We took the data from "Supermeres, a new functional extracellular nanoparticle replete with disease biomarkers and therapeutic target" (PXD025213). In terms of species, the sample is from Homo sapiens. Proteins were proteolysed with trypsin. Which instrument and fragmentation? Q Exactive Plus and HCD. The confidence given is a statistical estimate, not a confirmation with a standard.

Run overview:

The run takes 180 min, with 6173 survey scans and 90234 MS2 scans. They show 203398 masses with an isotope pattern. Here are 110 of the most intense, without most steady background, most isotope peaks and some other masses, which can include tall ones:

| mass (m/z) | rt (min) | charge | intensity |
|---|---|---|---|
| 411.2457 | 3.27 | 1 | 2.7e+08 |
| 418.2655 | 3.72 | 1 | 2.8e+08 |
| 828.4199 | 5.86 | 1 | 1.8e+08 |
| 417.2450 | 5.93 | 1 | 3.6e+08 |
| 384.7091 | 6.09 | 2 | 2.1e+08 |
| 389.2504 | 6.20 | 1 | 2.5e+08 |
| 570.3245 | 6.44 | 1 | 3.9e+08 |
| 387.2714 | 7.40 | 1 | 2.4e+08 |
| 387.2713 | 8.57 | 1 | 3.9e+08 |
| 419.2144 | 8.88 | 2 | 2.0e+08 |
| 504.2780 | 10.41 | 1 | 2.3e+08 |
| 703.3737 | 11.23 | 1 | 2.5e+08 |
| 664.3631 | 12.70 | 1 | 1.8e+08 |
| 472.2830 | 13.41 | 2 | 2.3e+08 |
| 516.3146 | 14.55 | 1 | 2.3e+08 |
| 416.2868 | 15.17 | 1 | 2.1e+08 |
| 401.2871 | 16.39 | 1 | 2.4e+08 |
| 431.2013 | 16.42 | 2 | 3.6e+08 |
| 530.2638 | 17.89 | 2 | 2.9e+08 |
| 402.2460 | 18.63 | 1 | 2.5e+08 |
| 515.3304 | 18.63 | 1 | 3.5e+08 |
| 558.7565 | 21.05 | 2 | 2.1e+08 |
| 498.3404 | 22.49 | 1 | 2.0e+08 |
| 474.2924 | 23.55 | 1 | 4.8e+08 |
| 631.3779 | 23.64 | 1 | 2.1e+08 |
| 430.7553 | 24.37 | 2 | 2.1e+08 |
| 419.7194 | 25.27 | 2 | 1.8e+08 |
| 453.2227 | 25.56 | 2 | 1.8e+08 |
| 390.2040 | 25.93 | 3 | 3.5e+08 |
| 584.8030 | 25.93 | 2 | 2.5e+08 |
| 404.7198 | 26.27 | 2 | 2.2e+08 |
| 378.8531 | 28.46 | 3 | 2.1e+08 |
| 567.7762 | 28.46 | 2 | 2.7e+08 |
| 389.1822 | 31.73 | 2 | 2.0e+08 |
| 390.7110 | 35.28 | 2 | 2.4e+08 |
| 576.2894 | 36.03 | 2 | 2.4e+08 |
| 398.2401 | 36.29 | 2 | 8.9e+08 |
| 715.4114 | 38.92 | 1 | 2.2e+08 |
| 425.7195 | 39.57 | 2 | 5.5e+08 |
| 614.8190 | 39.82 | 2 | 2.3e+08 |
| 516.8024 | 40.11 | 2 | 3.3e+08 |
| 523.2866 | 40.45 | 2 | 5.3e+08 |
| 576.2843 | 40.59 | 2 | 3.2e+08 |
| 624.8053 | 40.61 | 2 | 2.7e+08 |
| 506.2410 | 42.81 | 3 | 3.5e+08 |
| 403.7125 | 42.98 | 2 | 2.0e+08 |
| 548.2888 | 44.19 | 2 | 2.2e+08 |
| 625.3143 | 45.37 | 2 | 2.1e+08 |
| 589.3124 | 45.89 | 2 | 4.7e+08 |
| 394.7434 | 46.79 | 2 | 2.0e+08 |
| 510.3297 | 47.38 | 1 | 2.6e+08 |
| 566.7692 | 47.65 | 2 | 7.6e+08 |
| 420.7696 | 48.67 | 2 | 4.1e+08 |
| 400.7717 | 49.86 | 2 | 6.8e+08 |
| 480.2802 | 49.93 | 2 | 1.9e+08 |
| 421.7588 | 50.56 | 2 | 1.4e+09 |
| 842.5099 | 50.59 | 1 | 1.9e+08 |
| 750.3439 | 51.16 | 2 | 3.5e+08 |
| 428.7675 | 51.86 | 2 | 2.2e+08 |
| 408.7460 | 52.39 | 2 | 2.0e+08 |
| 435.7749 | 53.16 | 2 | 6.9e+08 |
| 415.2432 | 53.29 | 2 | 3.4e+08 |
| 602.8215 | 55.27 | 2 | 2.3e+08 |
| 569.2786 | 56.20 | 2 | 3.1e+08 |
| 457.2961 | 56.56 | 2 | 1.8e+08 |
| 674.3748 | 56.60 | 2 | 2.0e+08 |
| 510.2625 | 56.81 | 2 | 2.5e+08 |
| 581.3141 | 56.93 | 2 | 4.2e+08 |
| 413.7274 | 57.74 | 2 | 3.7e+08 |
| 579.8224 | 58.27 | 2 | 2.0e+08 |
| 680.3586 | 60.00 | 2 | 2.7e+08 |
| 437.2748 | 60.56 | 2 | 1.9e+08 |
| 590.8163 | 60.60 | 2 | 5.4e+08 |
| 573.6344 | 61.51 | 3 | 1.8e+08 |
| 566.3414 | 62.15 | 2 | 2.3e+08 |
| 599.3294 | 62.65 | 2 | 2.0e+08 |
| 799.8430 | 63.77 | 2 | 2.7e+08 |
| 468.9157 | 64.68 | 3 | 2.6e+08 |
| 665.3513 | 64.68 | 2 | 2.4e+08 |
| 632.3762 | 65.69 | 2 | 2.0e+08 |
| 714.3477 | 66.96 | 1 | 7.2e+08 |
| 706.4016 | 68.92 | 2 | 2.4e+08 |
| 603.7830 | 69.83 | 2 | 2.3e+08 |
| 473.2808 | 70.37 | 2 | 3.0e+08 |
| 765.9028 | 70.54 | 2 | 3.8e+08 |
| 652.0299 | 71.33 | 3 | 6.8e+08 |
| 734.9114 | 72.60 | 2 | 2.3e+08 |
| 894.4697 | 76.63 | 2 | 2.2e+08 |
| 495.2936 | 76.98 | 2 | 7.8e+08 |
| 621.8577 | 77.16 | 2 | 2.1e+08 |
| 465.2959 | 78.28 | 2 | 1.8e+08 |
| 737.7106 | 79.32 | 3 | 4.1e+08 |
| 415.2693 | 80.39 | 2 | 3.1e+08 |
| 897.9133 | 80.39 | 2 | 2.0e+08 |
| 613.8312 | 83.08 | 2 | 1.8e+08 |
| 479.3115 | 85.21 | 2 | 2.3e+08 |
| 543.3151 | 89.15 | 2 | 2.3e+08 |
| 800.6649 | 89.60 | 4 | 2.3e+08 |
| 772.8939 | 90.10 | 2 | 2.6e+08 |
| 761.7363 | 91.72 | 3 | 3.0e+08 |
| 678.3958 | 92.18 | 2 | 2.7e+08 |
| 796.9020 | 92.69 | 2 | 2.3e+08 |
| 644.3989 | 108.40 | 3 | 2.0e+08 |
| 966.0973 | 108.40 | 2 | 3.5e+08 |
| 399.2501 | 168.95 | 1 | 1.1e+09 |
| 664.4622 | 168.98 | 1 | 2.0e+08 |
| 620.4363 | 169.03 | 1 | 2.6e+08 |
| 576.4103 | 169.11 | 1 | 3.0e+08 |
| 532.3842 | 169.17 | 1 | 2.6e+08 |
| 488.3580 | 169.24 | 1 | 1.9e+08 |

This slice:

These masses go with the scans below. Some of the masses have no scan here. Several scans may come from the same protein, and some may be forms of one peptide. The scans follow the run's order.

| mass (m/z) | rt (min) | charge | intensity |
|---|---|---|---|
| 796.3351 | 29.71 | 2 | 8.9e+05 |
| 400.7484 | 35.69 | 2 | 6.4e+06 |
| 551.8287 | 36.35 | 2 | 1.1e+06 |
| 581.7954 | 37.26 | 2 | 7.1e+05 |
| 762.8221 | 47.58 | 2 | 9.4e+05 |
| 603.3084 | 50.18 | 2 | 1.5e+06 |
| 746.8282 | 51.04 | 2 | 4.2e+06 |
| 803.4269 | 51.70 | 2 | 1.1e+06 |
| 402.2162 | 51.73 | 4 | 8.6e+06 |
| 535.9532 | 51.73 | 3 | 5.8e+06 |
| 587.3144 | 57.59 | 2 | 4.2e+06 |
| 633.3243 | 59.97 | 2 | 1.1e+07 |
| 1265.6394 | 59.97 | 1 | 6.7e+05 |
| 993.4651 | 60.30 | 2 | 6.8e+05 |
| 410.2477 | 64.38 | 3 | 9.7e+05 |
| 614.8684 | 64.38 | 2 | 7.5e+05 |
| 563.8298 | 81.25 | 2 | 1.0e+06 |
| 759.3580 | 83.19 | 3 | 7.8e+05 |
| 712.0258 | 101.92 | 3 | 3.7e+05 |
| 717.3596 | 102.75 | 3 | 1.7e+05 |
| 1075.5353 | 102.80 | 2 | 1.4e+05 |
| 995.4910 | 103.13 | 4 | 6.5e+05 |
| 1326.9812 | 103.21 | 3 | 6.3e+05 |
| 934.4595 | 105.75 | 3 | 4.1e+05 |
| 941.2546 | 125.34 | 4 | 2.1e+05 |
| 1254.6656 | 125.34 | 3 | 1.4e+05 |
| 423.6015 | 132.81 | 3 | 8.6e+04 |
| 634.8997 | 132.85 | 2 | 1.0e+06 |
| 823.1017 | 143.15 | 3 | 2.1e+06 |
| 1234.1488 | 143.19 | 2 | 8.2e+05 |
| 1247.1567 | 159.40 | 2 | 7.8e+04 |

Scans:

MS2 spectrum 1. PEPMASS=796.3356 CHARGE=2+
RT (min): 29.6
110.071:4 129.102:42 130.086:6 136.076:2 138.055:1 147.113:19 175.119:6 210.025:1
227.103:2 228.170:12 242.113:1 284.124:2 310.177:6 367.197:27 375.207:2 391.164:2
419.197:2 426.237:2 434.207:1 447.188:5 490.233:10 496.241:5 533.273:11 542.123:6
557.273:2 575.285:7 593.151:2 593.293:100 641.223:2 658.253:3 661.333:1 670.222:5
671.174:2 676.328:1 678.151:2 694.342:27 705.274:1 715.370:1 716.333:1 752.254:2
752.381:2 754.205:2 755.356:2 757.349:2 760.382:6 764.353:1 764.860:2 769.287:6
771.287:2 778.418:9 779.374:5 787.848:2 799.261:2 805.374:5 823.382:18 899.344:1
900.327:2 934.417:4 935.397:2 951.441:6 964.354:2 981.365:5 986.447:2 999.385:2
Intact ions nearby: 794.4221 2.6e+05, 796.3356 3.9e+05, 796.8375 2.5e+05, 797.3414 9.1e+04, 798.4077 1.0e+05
Ranked matches:
1) VKM[Oxidation]DC[Trioxidation]QETPEGYK: 0.90
Protein: Filamin-B (FLNB, O75369)
Labelled peaks: 147.113 [y1]; 310.177 [y2]; 367.197 [y3]; 496.241 [y4]; 593.293 [y5]; 694.342 [y6]; 823.382 [y7]; 951.441 [y8]; 228.170 [b2]; 375.207 [b3]; 490.233 [b4]; 641.223 [b5]; 769.287 [b6]; 129.102 [y1-H2O]; 130.086 [y1-NH3]; 575.285 [y5-H2O]; 676.328 [y6-H2O]; 805.374 [y7-H2O]; 934.417 [y8-NH3]; 426.237 [b4-CH4SO]; 752.254 [b6-NH3]; 981.365 [b8-H2O]; 227.103 [internal PE]; 284.124 [internal PEG]; 391.164 [internal KM[Oxidation]D]; 447.188 [internal PEGY]; 542.123 [internal M[Oxidation]DC[Trioxidation]Q]; 136.076 [imm(Y)]

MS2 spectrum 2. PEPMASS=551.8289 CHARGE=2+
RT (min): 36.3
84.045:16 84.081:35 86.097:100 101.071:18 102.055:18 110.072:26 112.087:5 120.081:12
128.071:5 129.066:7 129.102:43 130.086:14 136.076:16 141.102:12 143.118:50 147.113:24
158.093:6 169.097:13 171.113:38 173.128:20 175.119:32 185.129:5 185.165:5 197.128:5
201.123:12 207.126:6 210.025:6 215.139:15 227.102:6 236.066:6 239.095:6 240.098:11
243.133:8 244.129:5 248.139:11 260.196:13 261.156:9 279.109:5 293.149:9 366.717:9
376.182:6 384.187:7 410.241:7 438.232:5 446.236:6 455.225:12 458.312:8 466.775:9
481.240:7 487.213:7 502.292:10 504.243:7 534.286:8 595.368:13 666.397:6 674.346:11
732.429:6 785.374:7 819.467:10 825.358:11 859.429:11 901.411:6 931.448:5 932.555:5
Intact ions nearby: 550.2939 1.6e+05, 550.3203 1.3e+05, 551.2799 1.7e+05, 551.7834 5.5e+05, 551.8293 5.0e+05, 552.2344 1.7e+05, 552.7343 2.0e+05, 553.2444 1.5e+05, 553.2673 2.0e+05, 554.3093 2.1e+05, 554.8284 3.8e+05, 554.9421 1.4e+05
Ranked matches:
1) VALSHHLVAR: 0.99
Protein: Clustered mitochondria protein homolog (CLUH, O75153)
Labelled peaks: 175.119 [y1]; 458.312 [y4]; 595.368 [y5]; 732.429 [y6]; 366.717 [y6(2+)]; 819.467 [y7]; 932.555 [y8]; 466.775 [y8(2+)]; 502.292 [y9(2+)]; 171.113 [b2]; 158.093 [y1-NH3]; 143.118 [a2]; 86.097 [imm(L/I)]; 110.072 [imm(H)]; 112.087 [imm(R-NH3)]
Probable second peptide in the scan: GLEQGIQDNK (2+, m/z 551.28): 147.113 [y1]; 261.156 [y2]; 376.182 [y3]; 504.243 [y4]; 674.346 [y6]; 931.448 [y8]

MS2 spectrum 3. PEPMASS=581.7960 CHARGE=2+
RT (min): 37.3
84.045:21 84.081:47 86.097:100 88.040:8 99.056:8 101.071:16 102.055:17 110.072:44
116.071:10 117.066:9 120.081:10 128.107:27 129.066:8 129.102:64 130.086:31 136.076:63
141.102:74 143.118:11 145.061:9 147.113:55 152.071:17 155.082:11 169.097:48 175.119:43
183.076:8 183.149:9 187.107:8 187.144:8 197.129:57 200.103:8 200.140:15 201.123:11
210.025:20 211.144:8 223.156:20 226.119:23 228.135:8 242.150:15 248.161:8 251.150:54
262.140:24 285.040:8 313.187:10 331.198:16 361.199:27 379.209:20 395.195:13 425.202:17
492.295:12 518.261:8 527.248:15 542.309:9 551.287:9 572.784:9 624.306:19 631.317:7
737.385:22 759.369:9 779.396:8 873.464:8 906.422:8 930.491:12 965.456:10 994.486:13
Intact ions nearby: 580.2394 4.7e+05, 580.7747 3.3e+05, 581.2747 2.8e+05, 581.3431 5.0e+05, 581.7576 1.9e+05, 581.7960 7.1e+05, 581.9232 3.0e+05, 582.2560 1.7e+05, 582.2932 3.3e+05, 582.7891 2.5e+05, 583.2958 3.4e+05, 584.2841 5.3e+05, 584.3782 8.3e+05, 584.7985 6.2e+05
Ranked matches:
1) [Delta:H(2)C(2)]-AAGSGELGVTM[Oxidation]K: 0.35
2) something unlisted: 0.65
Protein: Filamin-B (FLNB, O75369), if the peptide is right
Labelled peaks: 147.113 [y1]; 395.195 [y3]; 551.287 [y5]; 994.486 [y10]; 169.097 [b2]; 226.119 [b3]; 129.102 [y1-H2O]; 130.086 [y1-NH3]; 331.198 [y3-CH4SO]; 873.464 [y9-CH4SO]; 930.491 [y10-CH4SO]; 141.102 [a2]; 572.784 [precursor-H2O(2+)]; 84.045 [imm(E-H2O)]; 84.081 [imm(K-NH3)]; 86.097 [imm(L/I)]; 102.055 [imm(E)]

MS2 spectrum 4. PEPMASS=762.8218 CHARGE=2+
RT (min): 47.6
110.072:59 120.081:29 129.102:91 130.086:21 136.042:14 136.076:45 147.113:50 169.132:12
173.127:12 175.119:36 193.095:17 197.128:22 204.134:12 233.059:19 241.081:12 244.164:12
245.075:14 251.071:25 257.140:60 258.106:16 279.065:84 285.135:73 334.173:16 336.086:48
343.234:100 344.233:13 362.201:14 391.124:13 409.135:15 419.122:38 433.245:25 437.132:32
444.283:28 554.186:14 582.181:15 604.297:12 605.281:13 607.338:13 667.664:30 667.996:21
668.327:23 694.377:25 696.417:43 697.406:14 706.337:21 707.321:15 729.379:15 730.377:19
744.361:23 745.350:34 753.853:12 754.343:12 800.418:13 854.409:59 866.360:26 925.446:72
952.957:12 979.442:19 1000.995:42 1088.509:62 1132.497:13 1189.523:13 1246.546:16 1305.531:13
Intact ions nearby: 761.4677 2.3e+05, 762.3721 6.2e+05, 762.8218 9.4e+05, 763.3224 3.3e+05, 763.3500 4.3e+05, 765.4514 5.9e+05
Ranked matches:
1) M[Dioxidation]DGTYAC[Carbamidomethyl]SYTPVK: 0.85
2) something unlisted: 0.15
Protein: Filamin-B (FLNB, O75369)
Labelled peaks: 147.113 [y1]; 343.234 [y3]; 444.283 [y4]; 694.377 [y6]; 854.409 [y7]; 925.446 [y8]; 1088.509 [y9]; 279.065 [b2]; 336.086 [b3]; 437.132 [b4]; 129.102 [y1-H2O]; 130.086 [y1-NH3]; 419.122 [b4-H2O]; 136.042 [a1]; 251.071 [a2]; 169.132 [internal PV-CO]; 197.128 [internal PV]; 136.076 [imm(Y)]

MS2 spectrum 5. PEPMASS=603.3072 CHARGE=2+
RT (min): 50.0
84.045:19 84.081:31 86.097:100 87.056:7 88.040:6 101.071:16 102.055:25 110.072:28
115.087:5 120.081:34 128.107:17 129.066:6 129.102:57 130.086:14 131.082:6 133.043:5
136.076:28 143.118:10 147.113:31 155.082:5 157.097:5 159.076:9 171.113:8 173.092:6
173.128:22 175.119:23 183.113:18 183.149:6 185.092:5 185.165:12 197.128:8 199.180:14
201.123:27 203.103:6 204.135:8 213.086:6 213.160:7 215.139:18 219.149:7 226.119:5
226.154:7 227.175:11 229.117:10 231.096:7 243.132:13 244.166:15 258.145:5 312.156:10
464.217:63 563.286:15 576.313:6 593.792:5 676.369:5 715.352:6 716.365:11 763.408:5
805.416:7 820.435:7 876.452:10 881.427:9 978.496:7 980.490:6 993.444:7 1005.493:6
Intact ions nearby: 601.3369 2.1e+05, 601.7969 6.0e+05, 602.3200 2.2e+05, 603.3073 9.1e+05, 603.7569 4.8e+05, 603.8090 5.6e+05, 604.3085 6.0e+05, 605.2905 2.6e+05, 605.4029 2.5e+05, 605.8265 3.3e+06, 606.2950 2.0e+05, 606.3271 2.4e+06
Ranked matches:
1) VTEAEIVPM[Dioxidation]GK: 0.85
2) something unlisted: 0.15
Protein: Filamin-B (FLNB, O75369)
Labelled peaks: 147.113 [y1]; 204.135 [y2]; 464.217 [y4]; 563.286 [y5]; 676.369 [y6]; 805.416 [y7]; 876.452 [y8]; 1005.493 [y9]; 201.123 [b2]; 129.102 [y1-H2O]; 130.086 [y1-NH3]; 183.113 [b2-H2O]; 312.156 [b3-H2O]; 173.128 [a2]; 84.045 [imm(E-H2O)]; 84.081 [imm(K-NH3)]; 86.097 [imm(L/I)]; 102.055 [imm(E)]

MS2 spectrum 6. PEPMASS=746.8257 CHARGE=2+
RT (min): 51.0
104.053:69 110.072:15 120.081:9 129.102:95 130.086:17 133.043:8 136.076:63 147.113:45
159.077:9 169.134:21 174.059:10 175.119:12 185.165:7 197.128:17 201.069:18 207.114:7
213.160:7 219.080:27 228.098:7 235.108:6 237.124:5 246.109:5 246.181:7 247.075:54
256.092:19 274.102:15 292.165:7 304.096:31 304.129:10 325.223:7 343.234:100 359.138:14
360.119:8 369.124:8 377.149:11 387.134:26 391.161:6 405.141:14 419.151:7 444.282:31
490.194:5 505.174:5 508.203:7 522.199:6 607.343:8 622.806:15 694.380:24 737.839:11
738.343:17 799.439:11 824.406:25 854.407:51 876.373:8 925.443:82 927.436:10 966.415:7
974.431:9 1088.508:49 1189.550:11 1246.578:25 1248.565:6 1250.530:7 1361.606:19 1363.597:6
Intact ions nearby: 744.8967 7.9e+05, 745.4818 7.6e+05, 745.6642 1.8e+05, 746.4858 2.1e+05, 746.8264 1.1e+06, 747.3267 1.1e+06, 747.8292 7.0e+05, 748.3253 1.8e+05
Relative to scan 4, the neutral mass is about 31.99 Da lighter. Recurring here: that scan's y1, y3, y4, y6, y7, y8 and y9. Moved by the same mass: scan 4's b2 to 247.075, b3 to 304.096, b4 to 405.141.
Ranked matches:
1) MDGTYAC[Carbamidomethyl]SYTPVK: 0.99
Protein: Filamin-B (FLNB, O75369)
Labelled peaks: 147.113 [y1]; 246.181 [y2]; 343.234 [y3]; 444.282 [y4]; 607.343 [y5]; 694.380 [y6]; 854.407 [y7]; 925.443 [y8]; 1088.508 [y9]; 1189.550 [y10]; 1246.578 [y11]; 1361.606 [y12]; 247.075 [b2]; 304.096 [b3]; 405.141 [b4]; 129.102 [y1-H2O]; 130.086 [y1-NH3]; 325.223 [y3-H2O]; 387.134 [b4-H2O]; 219.080 [a2]; 377.149 [a4]; 159.077 [internal GT]; 169.134 [internal PV-CO]; 197.128 [internal PV]; 207.114 [internal YA-CO]; 235.108 [internal YA]; 256.092 [internal DGT-H2O]; 274.102 [internal DGT]; 104.053 [imm(M)]; 133.043 [imm(C(cam))]; 136.076 [imm(Y)]

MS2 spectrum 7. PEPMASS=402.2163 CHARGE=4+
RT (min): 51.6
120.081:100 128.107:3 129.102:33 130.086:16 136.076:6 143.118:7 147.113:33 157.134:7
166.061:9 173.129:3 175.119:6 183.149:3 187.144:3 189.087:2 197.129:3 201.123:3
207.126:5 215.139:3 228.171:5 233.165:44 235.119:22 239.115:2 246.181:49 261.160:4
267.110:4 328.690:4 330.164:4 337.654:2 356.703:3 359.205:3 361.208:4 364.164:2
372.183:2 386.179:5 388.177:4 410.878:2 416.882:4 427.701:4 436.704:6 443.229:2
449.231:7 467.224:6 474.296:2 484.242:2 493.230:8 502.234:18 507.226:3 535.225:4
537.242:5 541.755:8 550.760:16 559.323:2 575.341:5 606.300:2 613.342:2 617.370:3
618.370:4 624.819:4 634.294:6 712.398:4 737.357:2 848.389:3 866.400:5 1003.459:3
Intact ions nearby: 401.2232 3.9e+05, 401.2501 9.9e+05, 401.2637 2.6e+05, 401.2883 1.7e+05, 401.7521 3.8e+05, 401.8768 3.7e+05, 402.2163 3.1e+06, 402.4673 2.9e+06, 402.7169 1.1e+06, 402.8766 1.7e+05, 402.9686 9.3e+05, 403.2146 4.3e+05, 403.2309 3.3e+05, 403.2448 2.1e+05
Ranked matches:
1) FIPHENGVHTIDVK: 0.99
Protein: Filamin-B (FLNB, O75369)
Labelled peaks: 147.113 [y1]; 246.181 [y2]; 361.208 [y3]; 474.296 [y4]; 575.341 [y5]; 712.398 [y6]; 356.703 [y6(2+)]; 624.819 [y11(2+)]; 416.882 [y11(3+)]; 449.231 [y12(3+)]; 261.160 [b2]; 129.102 [y1-H2O]; 130.086 [y1-NH3]; 228.171 [y2-H2O]; 606.300 [b5-H2O]; 233.165 [a2]; 187.144 [internal TI-CO]; 197.129 [internal TI-H2O]; 207.126 [internal PH-CO]; 215.139 [internal TI]; 235.119 [internal PH]; 239.115 [internal HT]; 267.110 [internal HE]; 330.164 [internal TID]; 364.164 [internal PHE]; 467.224 [internal HTID]; 535.225 [internal PHENG]; 634.294 [internal PHENGV]; 120.081 [imm(F)]

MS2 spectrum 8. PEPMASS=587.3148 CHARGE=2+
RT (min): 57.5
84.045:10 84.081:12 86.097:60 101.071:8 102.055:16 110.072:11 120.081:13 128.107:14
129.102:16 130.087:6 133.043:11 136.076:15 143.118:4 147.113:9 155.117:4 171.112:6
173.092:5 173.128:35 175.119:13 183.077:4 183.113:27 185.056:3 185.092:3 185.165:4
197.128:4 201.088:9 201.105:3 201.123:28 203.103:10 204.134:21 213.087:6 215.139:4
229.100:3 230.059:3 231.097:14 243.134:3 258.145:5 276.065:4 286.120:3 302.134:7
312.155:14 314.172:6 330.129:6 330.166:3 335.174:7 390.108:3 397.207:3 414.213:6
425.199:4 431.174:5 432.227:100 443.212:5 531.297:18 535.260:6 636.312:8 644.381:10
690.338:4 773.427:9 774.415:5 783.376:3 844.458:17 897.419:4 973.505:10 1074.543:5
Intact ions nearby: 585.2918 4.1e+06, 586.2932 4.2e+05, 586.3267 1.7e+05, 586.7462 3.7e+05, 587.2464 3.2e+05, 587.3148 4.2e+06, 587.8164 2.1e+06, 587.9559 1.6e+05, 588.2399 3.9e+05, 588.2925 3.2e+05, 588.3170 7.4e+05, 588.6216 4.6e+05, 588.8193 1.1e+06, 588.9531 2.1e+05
Compared with scan 5, the neutral mass is about 31.98 Da lighter. Shared peaks include that scan's b2, y1 and y2. Moved by the same mass: scan 5's y4 to 432.227, y5 to 531.297, y6 to 644.381, y7 to 773.427, y8 to 844.458.
Ranked matches:
1) VTEAEIVPMGK: 0.99
Protein: Filamin-B (FLNB, O75369)
Labelled peaks: 147.113 [y1]; 204.134 [y2]; 335.174 [y3]; 432.227 [y4]; 531.297 [y5]; 644.381 [y6]; 773.427 [y7]; 844.458 [y8]; 973.505 [y9]; 1074.543 [y10]; 201.123 [b2]; 330.166 [b3]; 129.102 [y1-H2O]; 130.087 [y1-NH3]; 183.113 [b2-H2O]; 312.155 [b3-H2O]; 173.128 [a2]; 173.092 [internal EA-CO]; 183.077 [internal EA-H2O]; 197.128 [internal VP]; 201.088 [internal EA]; 201.105 [internal PM-CO]; 203.103 [internal TE-CO]; 213.087 [internal TE-H2O]; 215.139 [internal EI-CO]; 229.100 [internal PM]; 231.097 [internal TE]; 243.134 [internal EI]; 286.120 [internal PMG]; 302.134 [internal TEA]; 314.172 [internal AEI]; 330.129 [internal EAE]; 431.174 [internal TEAE]; 443.212 [internal EAEI]; 84.045 [imm(E-H2O)]; 84.081 [imm(K-NH3)]; 86.097 [imm(L/I)]; 102.055 [imm(E)]

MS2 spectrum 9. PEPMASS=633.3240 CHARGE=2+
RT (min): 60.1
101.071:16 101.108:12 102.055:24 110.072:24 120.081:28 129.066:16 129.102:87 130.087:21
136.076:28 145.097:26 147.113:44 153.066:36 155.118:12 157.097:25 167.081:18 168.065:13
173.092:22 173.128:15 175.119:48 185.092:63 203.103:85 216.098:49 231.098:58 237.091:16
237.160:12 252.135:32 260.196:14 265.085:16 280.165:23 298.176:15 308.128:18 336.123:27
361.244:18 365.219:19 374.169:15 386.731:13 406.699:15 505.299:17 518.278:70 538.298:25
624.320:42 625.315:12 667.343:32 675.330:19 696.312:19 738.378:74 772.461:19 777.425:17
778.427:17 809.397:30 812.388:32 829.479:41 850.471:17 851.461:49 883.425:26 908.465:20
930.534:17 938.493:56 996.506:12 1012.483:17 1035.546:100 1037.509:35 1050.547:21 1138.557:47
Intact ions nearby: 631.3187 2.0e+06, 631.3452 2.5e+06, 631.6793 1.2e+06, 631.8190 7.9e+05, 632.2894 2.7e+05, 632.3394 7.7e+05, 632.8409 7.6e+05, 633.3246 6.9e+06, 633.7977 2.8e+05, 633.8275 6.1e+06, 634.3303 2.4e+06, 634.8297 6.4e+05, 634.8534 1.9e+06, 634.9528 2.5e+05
Ranked matches:
1) TEPSIAEYTVR: 0.90
Labelled peaks: 175.119 [y1]; 538.298 [y4]; 667.343 [y5]; 738.378 [y6]; 851.461 [y7]; 938.493 [y8]; 1035.546 [y9]; 518.278 [y9(2+)]; 231.098 [b2]; 203.103 [a2]; 624.320 [precursor-H2O(2+)]; 280.165 [internal PSI-H2O]; 298.176 [internal PSI]; 102.055 [imm(E)]; 136.076 [imm(Y)]

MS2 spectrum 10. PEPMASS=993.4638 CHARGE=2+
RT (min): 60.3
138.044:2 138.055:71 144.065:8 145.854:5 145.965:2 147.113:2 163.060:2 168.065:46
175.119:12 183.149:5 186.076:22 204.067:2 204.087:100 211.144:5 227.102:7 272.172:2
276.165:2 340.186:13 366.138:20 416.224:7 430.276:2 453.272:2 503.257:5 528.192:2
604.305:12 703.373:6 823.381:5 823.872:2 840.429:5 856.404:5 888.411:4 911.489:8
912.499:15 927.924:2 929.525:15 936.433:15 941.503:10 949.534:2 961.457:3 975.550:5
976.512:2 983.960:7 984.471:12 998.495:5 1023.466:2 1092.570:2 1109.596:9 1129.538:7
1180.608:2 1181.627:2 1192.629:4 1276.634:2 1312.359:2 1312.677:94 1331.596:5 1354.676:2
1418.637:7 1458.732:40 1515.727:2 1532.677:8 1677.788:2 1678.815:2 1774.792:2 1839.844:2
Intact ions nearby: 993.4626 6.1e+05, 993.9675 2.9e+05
Ranked matches:
1) IPEINSSDMSAHVTSPSGR via the M+1 peak: 0.90
Protein: Filamin-B (FLNB, O75369)
Labelled peaks: 175.119 [y1]; 416.224 [y4]; 503.257 [y5]; 604.305 [y6]; 703.373 [y7]; 840.429 [y8]; 998.495 [y10]; 1129.538 [y11]; 1331.596 [y13]; 1418.637 [y14]; 1532.677 [y15]; 823.381 [y16(2+)]; 1774.792 [y17]; 936.433 [y18(2+)]; 211.144 [b2]; 340.186 [b3]; 453.272 [b4]; 856.404 [b8]; 927.924 [y18-NH3(2+)]; 183.149 [a2]; 983.960 [precursor-H2O(2+)]; 984.471 [precursor-NH3(2+)]

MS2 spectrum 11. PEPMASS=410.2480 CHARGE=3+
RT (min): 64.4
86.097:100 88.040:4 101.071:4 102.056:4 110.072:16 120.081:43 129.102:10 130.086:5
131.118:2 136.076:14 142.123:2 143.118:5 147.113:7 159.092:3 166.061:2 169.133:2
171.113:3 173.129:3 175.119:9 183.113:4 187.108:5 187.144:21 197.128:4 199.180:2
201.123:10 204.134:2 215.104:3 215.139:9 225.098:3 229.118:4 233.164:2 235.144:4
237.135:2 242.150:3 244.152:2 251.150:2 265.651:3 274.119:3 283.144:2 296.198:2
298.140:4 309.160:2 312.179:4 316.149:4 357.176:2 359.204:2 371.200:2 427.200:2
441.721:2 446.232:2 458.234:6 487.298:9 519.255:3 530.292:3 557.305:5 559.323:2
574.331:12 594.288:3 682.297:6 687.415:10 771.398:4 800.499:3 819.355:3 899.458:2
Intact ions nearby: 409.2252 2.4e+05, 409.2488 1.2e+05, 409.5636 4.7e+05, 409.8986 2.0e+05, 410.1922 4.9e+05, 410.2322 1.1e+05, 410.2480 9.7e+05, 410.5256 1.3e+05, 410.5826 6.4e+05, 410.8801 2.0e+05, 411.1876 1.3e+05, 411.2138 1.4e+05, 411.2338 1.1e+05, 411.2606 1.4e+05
Ranked matches:
1) LDVTILSPSRK: 0.99
Protein: Filamin-B (FLNB, O75369)
Labelled peaks: 147.113 [y1]; 487.298 [y4]; 244.152 [y4(2+)]; 574.331 [y5]; 687.415 [y6]; 800.499 [y7]; 229.118 [b2]; 129.102 [y1-H2O]; 130.086 [y1-NH3]; 557.305 [y5-NH3]; 201.123 [a2]; 187.108 [internal DV-CO]; 187.144 [internal TI-CO]; 197.128 [internal TI-H2O]; 215.104 [internal DV]; 215.139 [internal TI]; 298.140 [internal DVT-H2O]; 316.149 [internal DVT]; 86.097 [imm(L/I)]; 88.040 [imm(D)]

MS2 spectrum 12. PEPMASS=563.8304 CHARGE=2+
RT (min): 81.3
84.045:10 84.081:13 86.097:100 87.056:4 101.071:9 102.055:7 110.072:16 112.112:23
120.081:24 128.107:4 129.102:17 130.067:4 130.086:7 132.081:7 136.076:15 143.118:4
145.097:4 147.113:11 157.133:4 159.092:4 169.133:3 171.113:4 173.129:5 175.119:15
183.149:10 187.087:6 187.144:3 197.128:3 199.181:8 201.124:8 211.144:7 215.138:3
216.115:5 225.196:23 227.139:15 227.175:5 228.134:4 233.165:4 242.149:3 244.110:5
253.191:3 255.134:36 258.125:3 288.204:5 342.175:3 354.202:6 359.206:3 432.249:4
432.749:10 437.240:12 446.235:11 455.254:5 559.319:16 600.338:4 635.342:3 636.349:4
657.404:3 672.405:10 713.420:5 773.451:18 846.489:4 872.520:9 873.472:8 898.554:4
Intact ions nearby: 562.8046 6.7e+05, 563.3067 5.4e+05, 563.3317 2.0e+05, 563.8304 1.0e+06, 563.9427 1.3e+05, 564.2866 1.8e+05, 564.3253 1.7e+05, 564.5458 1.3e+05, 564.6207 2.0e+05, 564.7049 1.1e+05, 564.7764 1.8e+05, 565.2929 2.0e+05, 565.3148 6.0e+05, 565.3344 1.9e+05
Ranked matches:
1) [Delta:H(2)C(2)]-LDVTILSPSR: 0.85
2) something unlisted: 0.15
Protein: Filamin-B (FLNB, O75369)
Labelled peaks: 175.119 [y1]; 359.206 [y3]; 446.235 [y4]; 559.319 [y5]; 672.405 [y6]; 773.451 [y7]; 872.520 [y8]; 255.134 [b2]; 354.202 [b3]; 455.254 [b4]; 342.175 [y3-NH3]; 437.240 [b4-H2O]; 112.112 [a1]; 227.139 [a2]; 173.129 [internal VT-CO]; 187.144 [internal TI-CO]; 197.128 [internal TI-H2O]; 199.181 [internal IL-CO]; 201.124 [internal VT]; 215.138 [internal TI]; 227.175 [internal IL]; 86.097 [imm(L/I)]

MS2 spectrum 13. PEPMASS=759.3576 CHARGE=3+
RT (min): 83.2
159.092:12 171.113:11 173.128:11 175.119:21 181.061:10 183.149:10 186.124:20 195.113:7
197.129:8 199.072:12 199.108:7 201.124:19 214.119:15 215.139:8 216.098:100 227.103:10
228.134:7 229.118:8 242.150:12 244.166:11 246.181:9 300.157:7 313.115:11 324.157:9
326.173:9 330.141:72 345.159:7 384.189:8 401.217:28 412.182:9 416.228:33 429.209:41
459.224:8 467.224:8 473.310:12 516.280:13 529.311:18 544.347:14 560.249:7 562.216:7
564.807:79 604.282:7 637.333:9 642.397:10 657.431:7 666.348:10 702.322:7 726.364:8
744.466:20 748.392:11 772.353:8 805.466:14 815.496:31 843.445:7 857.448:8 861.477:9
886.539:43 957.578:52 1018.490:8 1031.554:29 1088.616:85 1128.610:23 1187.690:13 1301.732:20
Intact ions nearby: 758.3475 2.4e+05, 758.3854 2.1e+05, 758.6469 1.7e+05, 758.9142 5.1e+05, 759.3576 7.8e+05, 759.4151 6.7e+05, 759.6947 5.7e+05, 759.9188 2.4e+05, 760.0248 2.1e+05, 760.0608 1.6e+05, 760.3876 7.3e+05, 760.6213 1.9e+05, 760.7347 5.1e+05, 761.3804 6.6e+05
Ranked matches:
1) GLEM[Oxidation]DPIDC[Carbamidomethyl]TPPEYILPGSR: 0.99
Protein: Clustered mitochondria protein homolog (CLUH, O75153)
Labelled peaks: 175.119 [y1]; 416.228 [y4]; 529.311 [y5]; 642.397 [y6]; 805.466 [y7]; 1031.554 [y9]; 516.280 [y9(2+)]; 1128.610 [y10]; 564.807 [y10(2+)]; 171.113 [b2]; 300.157 [b3]; 562.216 [b5]; 772.353 [b7]; 324.157 [internal PPE]; 326.173 [internal DPI]
Probable second peptide in the scan: SQNVMAAASIANIVK (2+, m/z 758.91): 216.098 [b2]; 246.181 [y2]; 330.141 [b3]; 429.209 [b4]; 473.310 [y4]; 544.347 [y5]; 560.249 [b5]; 657.431 [y6]; 702.322 [b7]; 744.466 [y7]; 815.496 [y8]; 886.539 [y9]; 957.578 [y10]; 1088.616 [y11]; 1187.690 [y12]; 1301.732 [y13]

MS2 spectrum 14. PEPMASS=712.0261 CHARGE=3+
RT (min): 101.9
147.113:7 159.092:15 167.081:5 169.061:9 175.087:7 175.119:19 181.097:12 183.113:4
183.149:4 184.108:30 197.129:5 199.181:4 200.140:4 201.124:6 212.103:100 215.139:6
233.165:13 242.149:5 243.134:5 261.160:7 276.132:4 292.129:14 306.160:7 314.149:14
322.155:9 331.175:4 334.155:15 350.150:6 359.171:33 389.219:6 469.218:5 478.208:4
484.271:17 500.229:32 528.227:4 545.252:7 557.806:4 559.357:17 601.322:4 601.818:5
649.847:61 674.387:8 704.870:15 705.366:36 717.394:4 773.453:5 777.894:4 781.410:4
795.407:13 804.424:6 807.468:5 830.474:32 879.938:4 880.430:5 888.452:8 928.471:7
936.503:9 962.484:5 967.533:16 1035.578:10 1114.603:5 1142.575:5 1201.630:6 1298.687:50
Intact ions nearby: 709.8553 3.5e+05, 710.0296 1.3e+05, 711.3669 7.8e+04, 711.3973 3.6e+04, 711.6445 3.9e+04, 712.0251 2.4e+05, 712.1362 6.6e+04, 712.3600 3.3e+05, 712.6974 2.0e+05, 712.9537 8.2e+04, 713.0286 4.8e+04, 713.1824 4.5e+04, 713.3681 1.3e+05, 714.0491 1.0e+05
Ranked matches:
1) [Delta:H(2)C(2)]-ANFWYQPSFHGVDLSALR: 0.85
2) something unlisted: 0.15
Protein: Histone-arginine methyltransferase CARM1 (CARM1, Q86X55)
Labelled peaks: 175.119 [y1]; 559.357 [y5]; 674.387 [y6]; 773.453 [y7]; 830.474 [y8]; 967.533 [y9]; 484.271 [y9(2+)]; 1114.603 [y10]; 557.806 [y10(2+)]; 1201.630 [y11]; 601.322 [y11(2+)]; 1298.687 [y12]; 649.847 [y12(2+)]; 795.407 [y14(2+)]; 888.452 [y15(2+)]; 212.103 [b2]; 359.171 [b3]; 545.252 [b4]; 704.870 [y13-H2O(2+)]; 705.366 [y13-NH3(2+)]; 879.938 [y15-NH3(2+)]; 528.227 [b4-NH3]; 184.108 [a2]; 331.175 [a3]; 183.113 [internal LS-H2O]; 201.124 [internal LS]; 292.129 [internal YQ]; 306.160 [internal FW-CO]; 322.155 [internal WY-CO]; 334.155 [internal FW]; 350.150 [internal WY]; 469.218 [internal PSFH]; 478.208 [internal WYQ]; 159.092 [imm(W)]; 601.818 [y11(2+)+i]

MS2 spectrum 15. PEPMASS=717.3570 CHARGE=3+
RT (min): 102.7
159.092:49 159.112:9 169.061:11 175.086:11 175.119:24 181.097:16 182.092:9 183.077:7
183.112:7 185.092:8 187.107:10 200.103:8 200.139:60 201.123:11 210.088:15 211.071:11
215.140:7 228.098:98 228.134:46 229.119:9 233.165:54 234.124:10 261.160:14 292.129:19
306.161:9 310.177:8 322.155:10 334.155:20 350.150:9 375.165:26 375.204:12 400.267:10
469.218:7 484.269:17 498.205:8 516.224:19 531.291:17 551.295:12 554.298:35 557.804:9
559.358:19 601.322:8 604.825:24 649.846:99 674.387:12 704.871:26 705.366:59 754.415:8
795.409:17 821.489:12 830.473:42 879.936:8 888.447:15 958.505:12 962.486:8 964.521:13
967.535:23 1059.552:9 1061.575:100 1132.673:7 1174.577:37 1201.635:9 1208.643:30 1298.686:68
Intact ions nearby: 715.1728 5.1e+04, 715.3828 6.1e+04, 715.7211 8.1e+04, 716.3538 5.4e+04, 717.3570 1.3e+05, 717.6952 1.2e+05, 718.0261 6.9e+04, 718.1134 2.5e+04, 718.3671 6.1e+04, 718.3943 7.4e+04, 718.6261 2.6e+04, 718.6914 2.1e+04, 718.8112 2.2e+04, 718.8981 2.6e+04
Against scan 14, the neutral mass is about 15.99 Da heavier. Shared peaks include scan 14's y9(2+), y10(2+), y11, y11(2+), y12, y12(2+), y14(2+) and y15(2+). Moved by the same mass: scan 14's b2 to 228.098, b3 to 375.165.
Ranked matches:
1) [Acetyl]-ANFWYQPSFHGVDLSALR: 0.85
2) something unlisted: 0.15
Protein: Histone-arginine methyltransferase CARM1 (CARM1, Q86X55)
Labelled peaks: 175.119 [y1]; 559.358 [y5]; 674.387 [y6]; 830.473 [y8]; 967.535 [y9]; 484.269 [y9(2+)]; 557.804 [y10(2+)]; 1201.635 [y11]; 601.322 [y11(2+)]; 1298.686 [y12]; 649.846 [y12(2+)]; 795.409 [y14(2+)]; 888.447 [y15(2+)]; 228.098 [b2]; 375.165 [b3]; 704.871 [y13-H2O(2+)]; 705.366 [y13-NH3(2+)]; 879.936 [y15-NH3(2+)]; 210.088 [b2-H2O]; 211.071 [b2-NH3]; 200.103 [a2]; 183.112 [internal LS-H2O]; 185.092 [internal PS]; 201.123 [internal LS]; 229.119 [internal DL]; 292.129 [internal YQ]; 306.161 [internal FW-CO]; 322.155 [internal WY-CO]; 334.155 [internal FW]; 350.150 [internal WY]; 469.218 [internal PSFH]; 159.092 [imm(W)]

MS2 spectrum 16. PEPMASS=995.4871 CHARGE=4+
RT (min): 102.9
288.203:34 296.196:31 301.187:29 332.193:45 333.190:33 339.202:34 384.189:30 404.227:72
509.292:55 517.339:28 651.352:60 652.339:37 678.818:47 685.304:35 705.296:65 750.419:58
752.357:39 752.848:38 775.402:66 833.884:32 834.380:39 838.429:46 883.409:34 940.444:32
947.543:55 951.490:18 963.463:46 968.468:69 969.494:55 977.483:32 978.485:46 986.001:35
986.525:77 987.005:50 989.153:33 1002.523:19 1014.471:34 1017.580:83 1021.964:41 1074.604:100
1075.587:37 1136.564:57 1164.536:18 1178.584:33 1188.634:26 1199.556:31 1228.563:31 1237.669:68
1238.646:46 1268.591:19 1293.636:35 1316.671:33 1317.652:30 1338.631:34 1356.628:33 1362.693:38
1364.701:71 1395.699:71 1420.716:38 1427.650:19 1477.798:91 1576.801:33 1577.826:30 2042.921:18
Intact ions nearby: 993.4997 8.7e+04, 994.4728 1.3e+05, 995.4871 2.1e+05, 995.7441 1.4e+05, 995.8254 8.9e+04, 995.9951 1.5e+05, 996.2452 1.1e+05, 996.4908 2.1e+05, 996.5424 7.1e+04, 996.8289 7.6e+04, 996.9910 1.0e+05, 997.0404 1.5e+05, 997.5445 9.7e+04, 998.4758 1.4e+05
Ranked matches:
1) YM[Oxidation]GSHIPESPLQFYVNYPNSGSVSAYGPGLVYGVANK: 0.90
Protein: Filamin-B (FLNB, O75369)
Labelled peaks: 332.193 [y3]; 651.352 [y6]; 750.419 [y7]; 1017.580 [y10]; 509.292 [y10(2+)]; 1074.604 [y11]; 1237.669 [y12]; 1395.699 [y14]; 705.296 [b6]; 1228.563 [b11]; 1356.628 [b12]; 678.818 [b12(2+)]; 752.357 [b13(2+)]; 833.884 [b14(2+)]; 883.409 [b15(2+)]; 940.444 [b16(2+)]; 2042.921 [b17]; 1021.964 [b17(2+)]; 1199.556 [b21(2+)]; 1477.798 [y15-NH3]; 1338.631 [b12-H2O]; 339.202 [internal PLQ]; 834.380 [b14(2+)+i]

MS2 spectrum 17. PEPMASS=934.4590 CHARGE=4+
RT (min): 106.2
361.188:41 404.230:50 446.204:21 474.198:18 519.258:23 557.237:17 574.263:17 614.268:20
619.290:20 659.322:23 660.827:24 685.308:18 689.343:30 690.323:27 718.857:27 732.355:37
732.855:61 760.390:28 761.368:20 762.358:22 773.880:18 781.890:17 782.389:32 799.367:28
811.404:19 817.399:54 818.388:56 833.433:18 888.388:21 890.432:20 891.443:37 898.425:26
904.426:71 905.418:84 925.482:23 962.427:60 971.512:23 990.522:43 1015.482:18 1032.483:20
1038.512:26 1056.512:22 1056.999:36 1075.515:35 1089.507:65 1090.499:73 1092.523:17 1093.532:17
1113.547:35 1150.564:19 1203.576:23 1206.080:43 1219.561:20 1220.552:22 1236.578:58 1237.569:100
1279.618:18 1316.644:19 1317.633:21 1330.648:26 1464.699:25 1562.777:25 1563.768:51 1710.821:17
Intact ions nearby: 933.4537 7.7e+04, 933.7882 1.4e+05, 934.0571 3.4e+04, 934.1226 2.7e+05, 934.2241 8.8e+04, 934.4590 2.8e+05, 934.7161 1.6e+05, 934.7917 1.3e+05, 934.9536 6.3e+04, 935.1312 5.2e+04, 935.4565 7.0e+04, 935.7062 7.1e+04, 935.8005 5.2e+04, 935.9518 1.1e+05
Ranked matches:
1) YLKPSGNMFPTIGDVHLAPFTDEQLYM[Oxidation]EQFTK via the M+1 peak: 0.90
Protein: Histone-arginine methyltransferase CARM1 (CARM1, Q86X55)
Labelled peaks: 799.367 [y6]; 962.427 [y7]; 1075.515 [y8]; 1203.576 [y9]; 891.443 [b8]; 1038.512 [b9]; 761.368 [b14(2+)]; 971.512 [b18(2+)]; 888.388 [y14-NH3(2+)]

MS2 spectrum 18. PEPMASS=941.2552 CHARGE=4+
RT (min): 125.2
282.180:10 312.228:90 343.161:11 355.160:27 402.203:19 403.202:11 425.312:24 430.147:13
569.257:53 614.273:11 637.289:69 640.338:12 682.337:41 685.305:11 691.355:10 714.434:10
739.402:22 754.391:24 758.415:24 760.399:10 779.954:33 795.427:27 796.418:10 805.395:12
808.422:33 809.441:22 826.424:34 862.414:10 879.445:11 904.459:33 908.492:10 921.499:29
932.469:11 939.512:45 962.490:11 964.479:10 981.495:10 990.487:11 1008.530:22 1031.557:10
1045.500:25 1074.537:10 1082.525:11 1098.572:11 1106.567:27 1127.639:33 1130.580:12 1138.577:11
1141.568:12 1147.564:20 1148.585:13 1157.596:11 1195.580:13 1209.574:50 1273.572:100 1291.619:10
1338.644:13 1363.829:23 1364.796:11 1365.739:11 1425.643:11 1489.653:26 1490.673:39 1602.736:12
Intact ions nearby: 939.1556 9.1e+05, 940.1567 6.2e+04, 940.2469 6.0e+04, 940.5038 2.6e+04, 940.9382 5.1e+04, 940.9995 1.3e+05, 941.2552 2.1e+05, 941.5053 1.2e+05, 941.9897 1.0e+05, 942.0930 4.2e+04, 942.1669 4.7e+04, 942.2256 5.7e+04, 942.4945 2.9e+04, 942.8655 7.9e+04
Ranked matches:
1) IVVIPGKVEEVSLPEQVDIIISEPMGYM[Oxidation]LFNER via the M+2 peak: 0.35
2) IVVIPGKVEEVSLPEQVDIIISEPM[Oxidation]GYMLFNER via the M+2 peak: 0.25
3) something unlisted: 0.40
Protein: Histone-arginine methyltransferase CARM1 (CARM1, Q86X55), if the peptide is right
Labelled peaks (top candidate): 1273.572 [y10]; 637.289 [y10(2+)]; 1489.653 [y12]; 1602.736 [y13]; 312.228 [b3]; 425.312 [b4]; 1363.829 [b13]; 1209.574 [y10-CH4SO]; 1425.643 [y12-CH4SO]; 1127.639 [b21-NH3(2+)]; 343.161 [internal QVD]; 355.160 [internal PEQ]; 569.257 [internal PEQVD]; 682.337 [internal PEQVDI]

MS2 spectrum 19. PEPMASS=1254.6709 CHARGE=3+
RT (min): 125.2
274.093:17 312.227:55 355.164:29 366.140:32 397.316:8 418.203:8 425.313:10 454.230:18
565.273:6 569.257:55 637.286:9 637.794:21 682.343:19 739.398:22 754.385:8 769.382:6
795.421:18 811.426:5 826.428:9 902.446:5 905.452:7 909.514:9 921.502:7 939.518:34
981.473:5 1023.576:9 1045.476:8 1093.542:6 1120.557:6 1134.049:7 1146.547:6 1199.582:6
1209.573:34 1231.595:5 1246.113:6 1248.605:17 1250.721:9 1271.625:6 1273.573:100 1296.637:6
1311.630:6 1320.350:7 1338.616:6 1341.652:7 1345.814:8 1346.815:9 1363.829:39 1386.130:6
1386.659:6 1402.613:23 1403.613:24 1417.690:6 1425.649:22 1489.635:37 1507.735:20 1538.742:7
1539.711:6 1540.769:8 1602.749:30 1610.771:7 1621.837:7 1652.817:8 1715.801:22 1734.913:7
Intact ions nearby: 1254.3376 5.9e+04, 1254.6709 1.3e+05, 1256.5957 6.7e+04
Ranked matches:
1) IVVIPGKVEEVSLPEQ[Deamidated]VDIIISEPMGYM[Oxidation]LFNER via the M+1 peak: 0.55
2) IVVIPGKVEEVSLPEQVDIIISEPMGYM[Oxidation]LFNER via the M+2 peak: 0.30
Protein: Histone-arginine methyltransferase CARM1 (CARM1, Q86X55)
Labelled peaks (top candidate): 418.203 [y3]; 565.273 [y4]; 1045.476 [y8]; 1273.573 [y10]; 637.286 [y10(2+)]; 1402.613 [y11]; 1489.635 [y12]; 1602.749 [y13]; 1715.801 [y14]; 1199.582 [y20(2+)]; 312.227 [b3]; 425.313 [b4]; 1250.721 [b12]; 1363.829 [b13]; 909.514 [b17(2+)]; 1023.576 [b19(2+)]; 981.473 [y8-CH4SO]; 1209.573 [y10-CH4SO]; 1338.616 [y11-CH4SO]; 1425.649 [y12-CH4SO]; 1345.814 [b13-H2O]; 1346.815 [b13-NH3]; 397.316 [a4]; 1403.613 [y11+i]

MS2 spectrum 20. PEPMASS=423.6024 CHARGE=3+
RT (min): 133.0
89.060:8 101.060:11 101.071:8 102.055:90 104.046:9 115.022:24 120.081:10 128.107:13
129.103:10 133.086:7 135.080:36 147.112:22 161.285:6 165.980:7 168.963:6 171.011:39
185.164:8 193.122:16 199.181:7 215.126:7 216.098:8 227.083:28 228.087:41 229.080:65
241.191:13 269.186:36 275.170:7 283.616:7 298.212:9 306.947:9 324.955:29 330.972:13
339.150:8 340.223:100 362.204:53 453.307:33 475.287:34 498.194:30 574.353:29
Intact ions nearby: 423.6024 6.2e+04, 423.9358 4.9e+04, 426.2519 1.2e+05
Ranked matches:
1) [Acetyl]-LIALLEVLSQK: 0.85
2) something unlisted: 0.15
Protein: Filamin-B (FLNB, O75369) (or a close relative)
Labelled peaks: 147.112 [y1]; 275.170 [y2]; 362.204 [y3]; 475.287 [y4]; 574.353 [y5]; 269.186 [b2]; 340.223 [b3]; 453.307 [b4]; 129.103 [y1-H2O]; 128.107 [a1]; 241.191 [a2]; 298.212 [internal IAL]; 101.071 [imm(Q)]; 102.055 [imm(E)]

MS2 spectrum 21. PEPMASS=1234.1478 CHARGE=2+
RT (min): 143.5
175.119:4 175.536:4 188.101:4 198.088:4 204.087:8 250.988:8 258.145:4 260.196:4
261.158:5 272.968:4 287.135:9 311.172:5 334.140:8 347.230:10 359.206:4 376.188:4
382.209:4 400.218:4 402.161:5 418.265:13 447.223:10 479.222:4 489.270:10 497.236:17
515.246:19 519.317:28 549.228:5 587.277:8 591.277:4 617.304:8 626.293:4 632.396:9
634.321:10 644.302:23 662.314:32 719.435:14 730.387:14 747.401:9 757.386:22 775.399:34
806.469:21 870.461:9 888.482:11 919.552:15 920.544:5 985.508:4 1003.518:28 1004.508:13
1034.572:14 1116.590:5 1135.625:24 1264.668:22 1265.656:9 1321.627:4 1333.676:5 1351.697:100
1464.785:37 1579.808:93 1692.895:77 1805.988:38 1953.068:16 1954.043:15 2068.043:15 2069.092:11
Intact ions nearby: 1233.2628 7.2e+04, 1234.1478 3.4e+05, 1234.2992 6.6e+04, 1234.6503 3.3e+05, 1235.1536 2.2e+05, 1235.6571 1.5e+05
Ranked matches:
1) LGSAADFLLDISETDLSSLTASIK: 0.99
Protein: Filamin-B (FLNB, O75369)
Labelled peaks: 260.196 [y2]; 347.230 [y3]; 418.265 [y4]; 519.317 [y5]; 632.396 [y6]; 719.435 [y7]; 806.469 [y8]; 919.552 [y9]; 1034.572 [y10]; 1135.625 [y11]; 1264.668 [y12]; 1351.697 [y13]; 1464.785 [y14]; 1579.808 [y15]; 1692.895 [y16]; 1805.988 [y17]; 1953.068 [y18]; 2068.043 [y19]; 258.145 [b3]; 400.218 [b5]; 515.246 [b6]; 662.314 [b7]; 775.399 [b8]; 888.482 [b9]; 1003.518 [b10]; 1116.590 [b11]; 1333.676 [y13-H2O]; 311.172 [b4-H2O]; 382.209 [b5-H2O]; 497.236 [b6-H2O]; 644.302 [b7-H2O]; 757.386 [b8-H2O]; 870.461 [b9-H2O]; 985.508 [b10-H2O]; 634.321 [a7]; 747.401 [a8]; 261.158 [internal FL]; 287.135 [internal GSAA]; 334.140 [internal ADF]; 376.188 [internal DFL]; 447.223 [internal ADFL]; 489.270 [internal DFLL]

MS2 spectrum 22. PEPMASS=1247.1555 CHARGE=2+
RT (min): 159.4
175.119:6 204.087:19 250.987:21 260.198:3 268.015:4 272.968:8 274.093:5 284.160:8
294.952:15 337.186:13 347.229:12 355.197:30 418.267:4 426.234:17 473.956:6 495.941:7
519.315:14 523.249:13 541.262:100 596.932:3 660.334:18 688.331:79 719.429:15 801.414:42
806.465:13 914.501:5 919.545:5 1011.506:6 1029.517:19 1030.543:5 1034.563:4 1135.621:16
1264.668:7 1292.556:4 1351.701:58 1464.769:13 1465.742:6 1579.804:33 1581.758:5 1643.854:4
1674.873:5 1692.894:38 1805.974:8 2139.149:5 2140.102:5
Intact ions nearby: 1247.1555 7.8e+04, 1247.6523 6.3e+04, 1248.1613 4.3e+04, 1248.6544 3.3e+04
Against scan 21, this peptide measures about 26.02 Da heavier. The peaks in common include that scan's y10, y11, y12, y13, y14, y15, y16 and y17. Moved by the same mass: that scan's b3 to 284.160, b5 to 426.234, b6 to 541.262, b7 to 688.331, b8 to 801.414.
Ranked matches:
1) [Delta:H(2)C(2)]-LGSAADFLLDISETDLSSLTASIK: 0.90
Protein: Filamin-B (FLNB, O75369)
Labelled peaks: 260.198 [y2]; 347.229 [y3]; 418.267 [y4]; 519.315 [y5]; 719.429 [y7]; 806.465 [y8]; 919.545 [y9]; 1034.563 [y10]; 1135.621 [y11]; 1264.668 [y12]; 1351.701 [y13]; 1464.769 [y14]; 1579.804 [y15]; 1692.894 [y16]; 1805.974 [y17]; 284.160 [b3]; 355.197 [b4]; 426.234 [b5]; 541.262 [b6]; 688.331 [b7]; 801.414 [b8]; 914.501 [b9]; 1029.517 [b10]; 1674.873 [y16-H2O]; 337.186 [b4-H2O]; 523.249 [b6-H2O]; 1011.506 [b10-H2O]; 660.334 [a7]

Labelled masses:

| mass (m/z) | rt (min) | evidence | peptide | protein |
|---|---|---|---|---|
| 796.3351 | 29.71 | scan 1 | VKM[Oxidation]DC[Trioxidation]QETPEGYK | FLNB |
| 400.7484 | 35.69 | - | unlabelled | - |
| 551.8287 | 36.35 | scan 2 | VALSHHLVAR | CLUH |
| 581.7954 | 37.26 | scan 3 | [Delta:H(2)C(2)]-AAGSGELGVTM[Oxidation]K (only a guess) | FLNB, if the peptide is right |
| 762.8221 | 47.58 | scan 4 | M[Dioxidation]DGTYAC[Carbamidomethyl]SYTPVK | FLNB |
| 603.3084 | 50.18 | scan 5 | VTEAEIVPM[Dioxidation]GK | FLNB |
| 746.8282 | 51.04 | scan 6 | MDGTYAC[Carbamidomethyl]SYTPVK | FLNB |
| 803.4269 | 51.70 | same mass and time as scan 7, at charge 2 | FIPHENGVHTIDVK | FLNB |
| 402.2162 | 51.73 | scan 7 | FIPHENGVHTIDVK | FLNB |
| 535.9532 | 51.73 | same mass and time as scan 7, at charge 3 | FIPHENGVHTIDVK | FLNB |
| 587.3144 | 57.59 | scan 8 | VTEAEIVPMGK | FLNB |
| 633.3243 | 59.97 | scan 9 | TEPSIAEYTVR | - |
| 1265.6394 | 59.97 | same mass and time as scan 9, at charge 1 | TEPSIAEYTVR | - |
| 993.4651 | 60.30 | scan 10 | IPEINSSDMSAHVTSPSGR via the M+1 peak | FLNB |
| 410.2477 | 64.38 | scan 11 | LDVTILSPSRK | FLNB |
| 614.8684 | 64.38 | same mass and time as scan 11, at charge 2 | LDVTILSPSRK | FLNB |
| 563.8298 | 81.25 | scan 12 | [Delta:H(2)C(2)]-LDVTILSPSR | FLNB |
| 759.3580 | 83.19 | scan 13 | GLEM[Oxidation]DPIDC[Carbamidomethyl]TPPEYILPGSR | CLUH |
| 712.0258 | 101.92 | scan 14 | [Delta:H(2)C(2)]-ANFWYQPSFHGVDLSALR | CARM1 |
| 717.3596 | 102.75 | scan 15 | [Acetyl]-ANFWYQPSFHGVDLSALR | CARM1 |
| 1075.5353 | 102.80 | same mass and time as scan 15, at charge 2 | [Acetyl]-ANFWYQPSFHGVDLSALR | CARM1 |
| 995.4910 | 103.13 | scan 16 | YM[Oxidation]GSHIPESPLQFYVNYPNSGSVSAYGPGLVYGVANK | FLNB |
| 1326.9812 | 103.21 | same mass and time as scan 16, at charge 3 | YM[Oxidation]GSHIPESPLQFYVNYPNSGSVSAYGPGLVYGVANK | FLNB |
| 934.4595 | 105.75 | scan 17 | YLKPSGNMFPTIGDVHLAPFTDEQLYM[Oxidation]EQFTK via the M+1 peak | CARM1 |
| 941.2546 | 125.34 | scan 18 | IVVIPGKVEEVSLPEQVDIIISEPMGYM[Oxidation]LFNER via the M+2 peak (only a guess) | CARM1, if the peptide is right |
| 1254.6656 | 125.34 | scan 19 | IVVIPGKVEEVSLPEQ[Deamidated]VDIIISEPMGYM[Oxidation]LFNER via the M+1 peak (uncertain) | CARM1 |
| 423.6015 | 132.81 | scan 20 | [Acetyl]-LIALLEVLSQK | FLNB (or a close relative) |
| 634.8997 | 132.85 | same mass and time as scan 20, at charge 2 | [Acetyl]-LIALLEVLSQK | FLNB (or a close relative) |
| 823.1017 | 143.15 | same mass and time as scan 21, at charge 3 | LGSAADFLLDISETDLSSLTASIK | FLNB |
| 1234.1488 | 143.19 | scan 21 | LGSAADFLLDISETDLSSLTASIK | FLNB |
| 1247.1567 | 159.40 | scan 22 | [Delta:H(2)C(2)]-LGSAADFLLDISETDLSSLTASIK | FLNB |

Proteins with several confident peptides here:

- Scans 1, 4, 5, 6, 7, 8, 10, 11, 12, 16, 20, 21 and 22: 10 peptides of Filamin-B (FLNB, O75369). These scans cover residues 50-60, 700-712, 977-987, 1802-1838, 1920-1943, 2121-2150, 2347-2360 and 2427-2439 of its 2602 residues. 1 of the peptides could also come from a close relative. Scan 3 may belong here too.
- Scans 2 and 13: 2 peptides of Clustered mitochondria protein homolog (CLUH, O75153). These scans cover residues 176-195 and 1145-1154 of its 1309 residues.
- Scans 14, 15, 17 and 19: 3 peptides of Histone-arginine methyltransferase CARM1 (CARM1, Q86X55). These scans cover residues 235-267 and 278-327 of its 608 residues. Scan 18 may belong here too.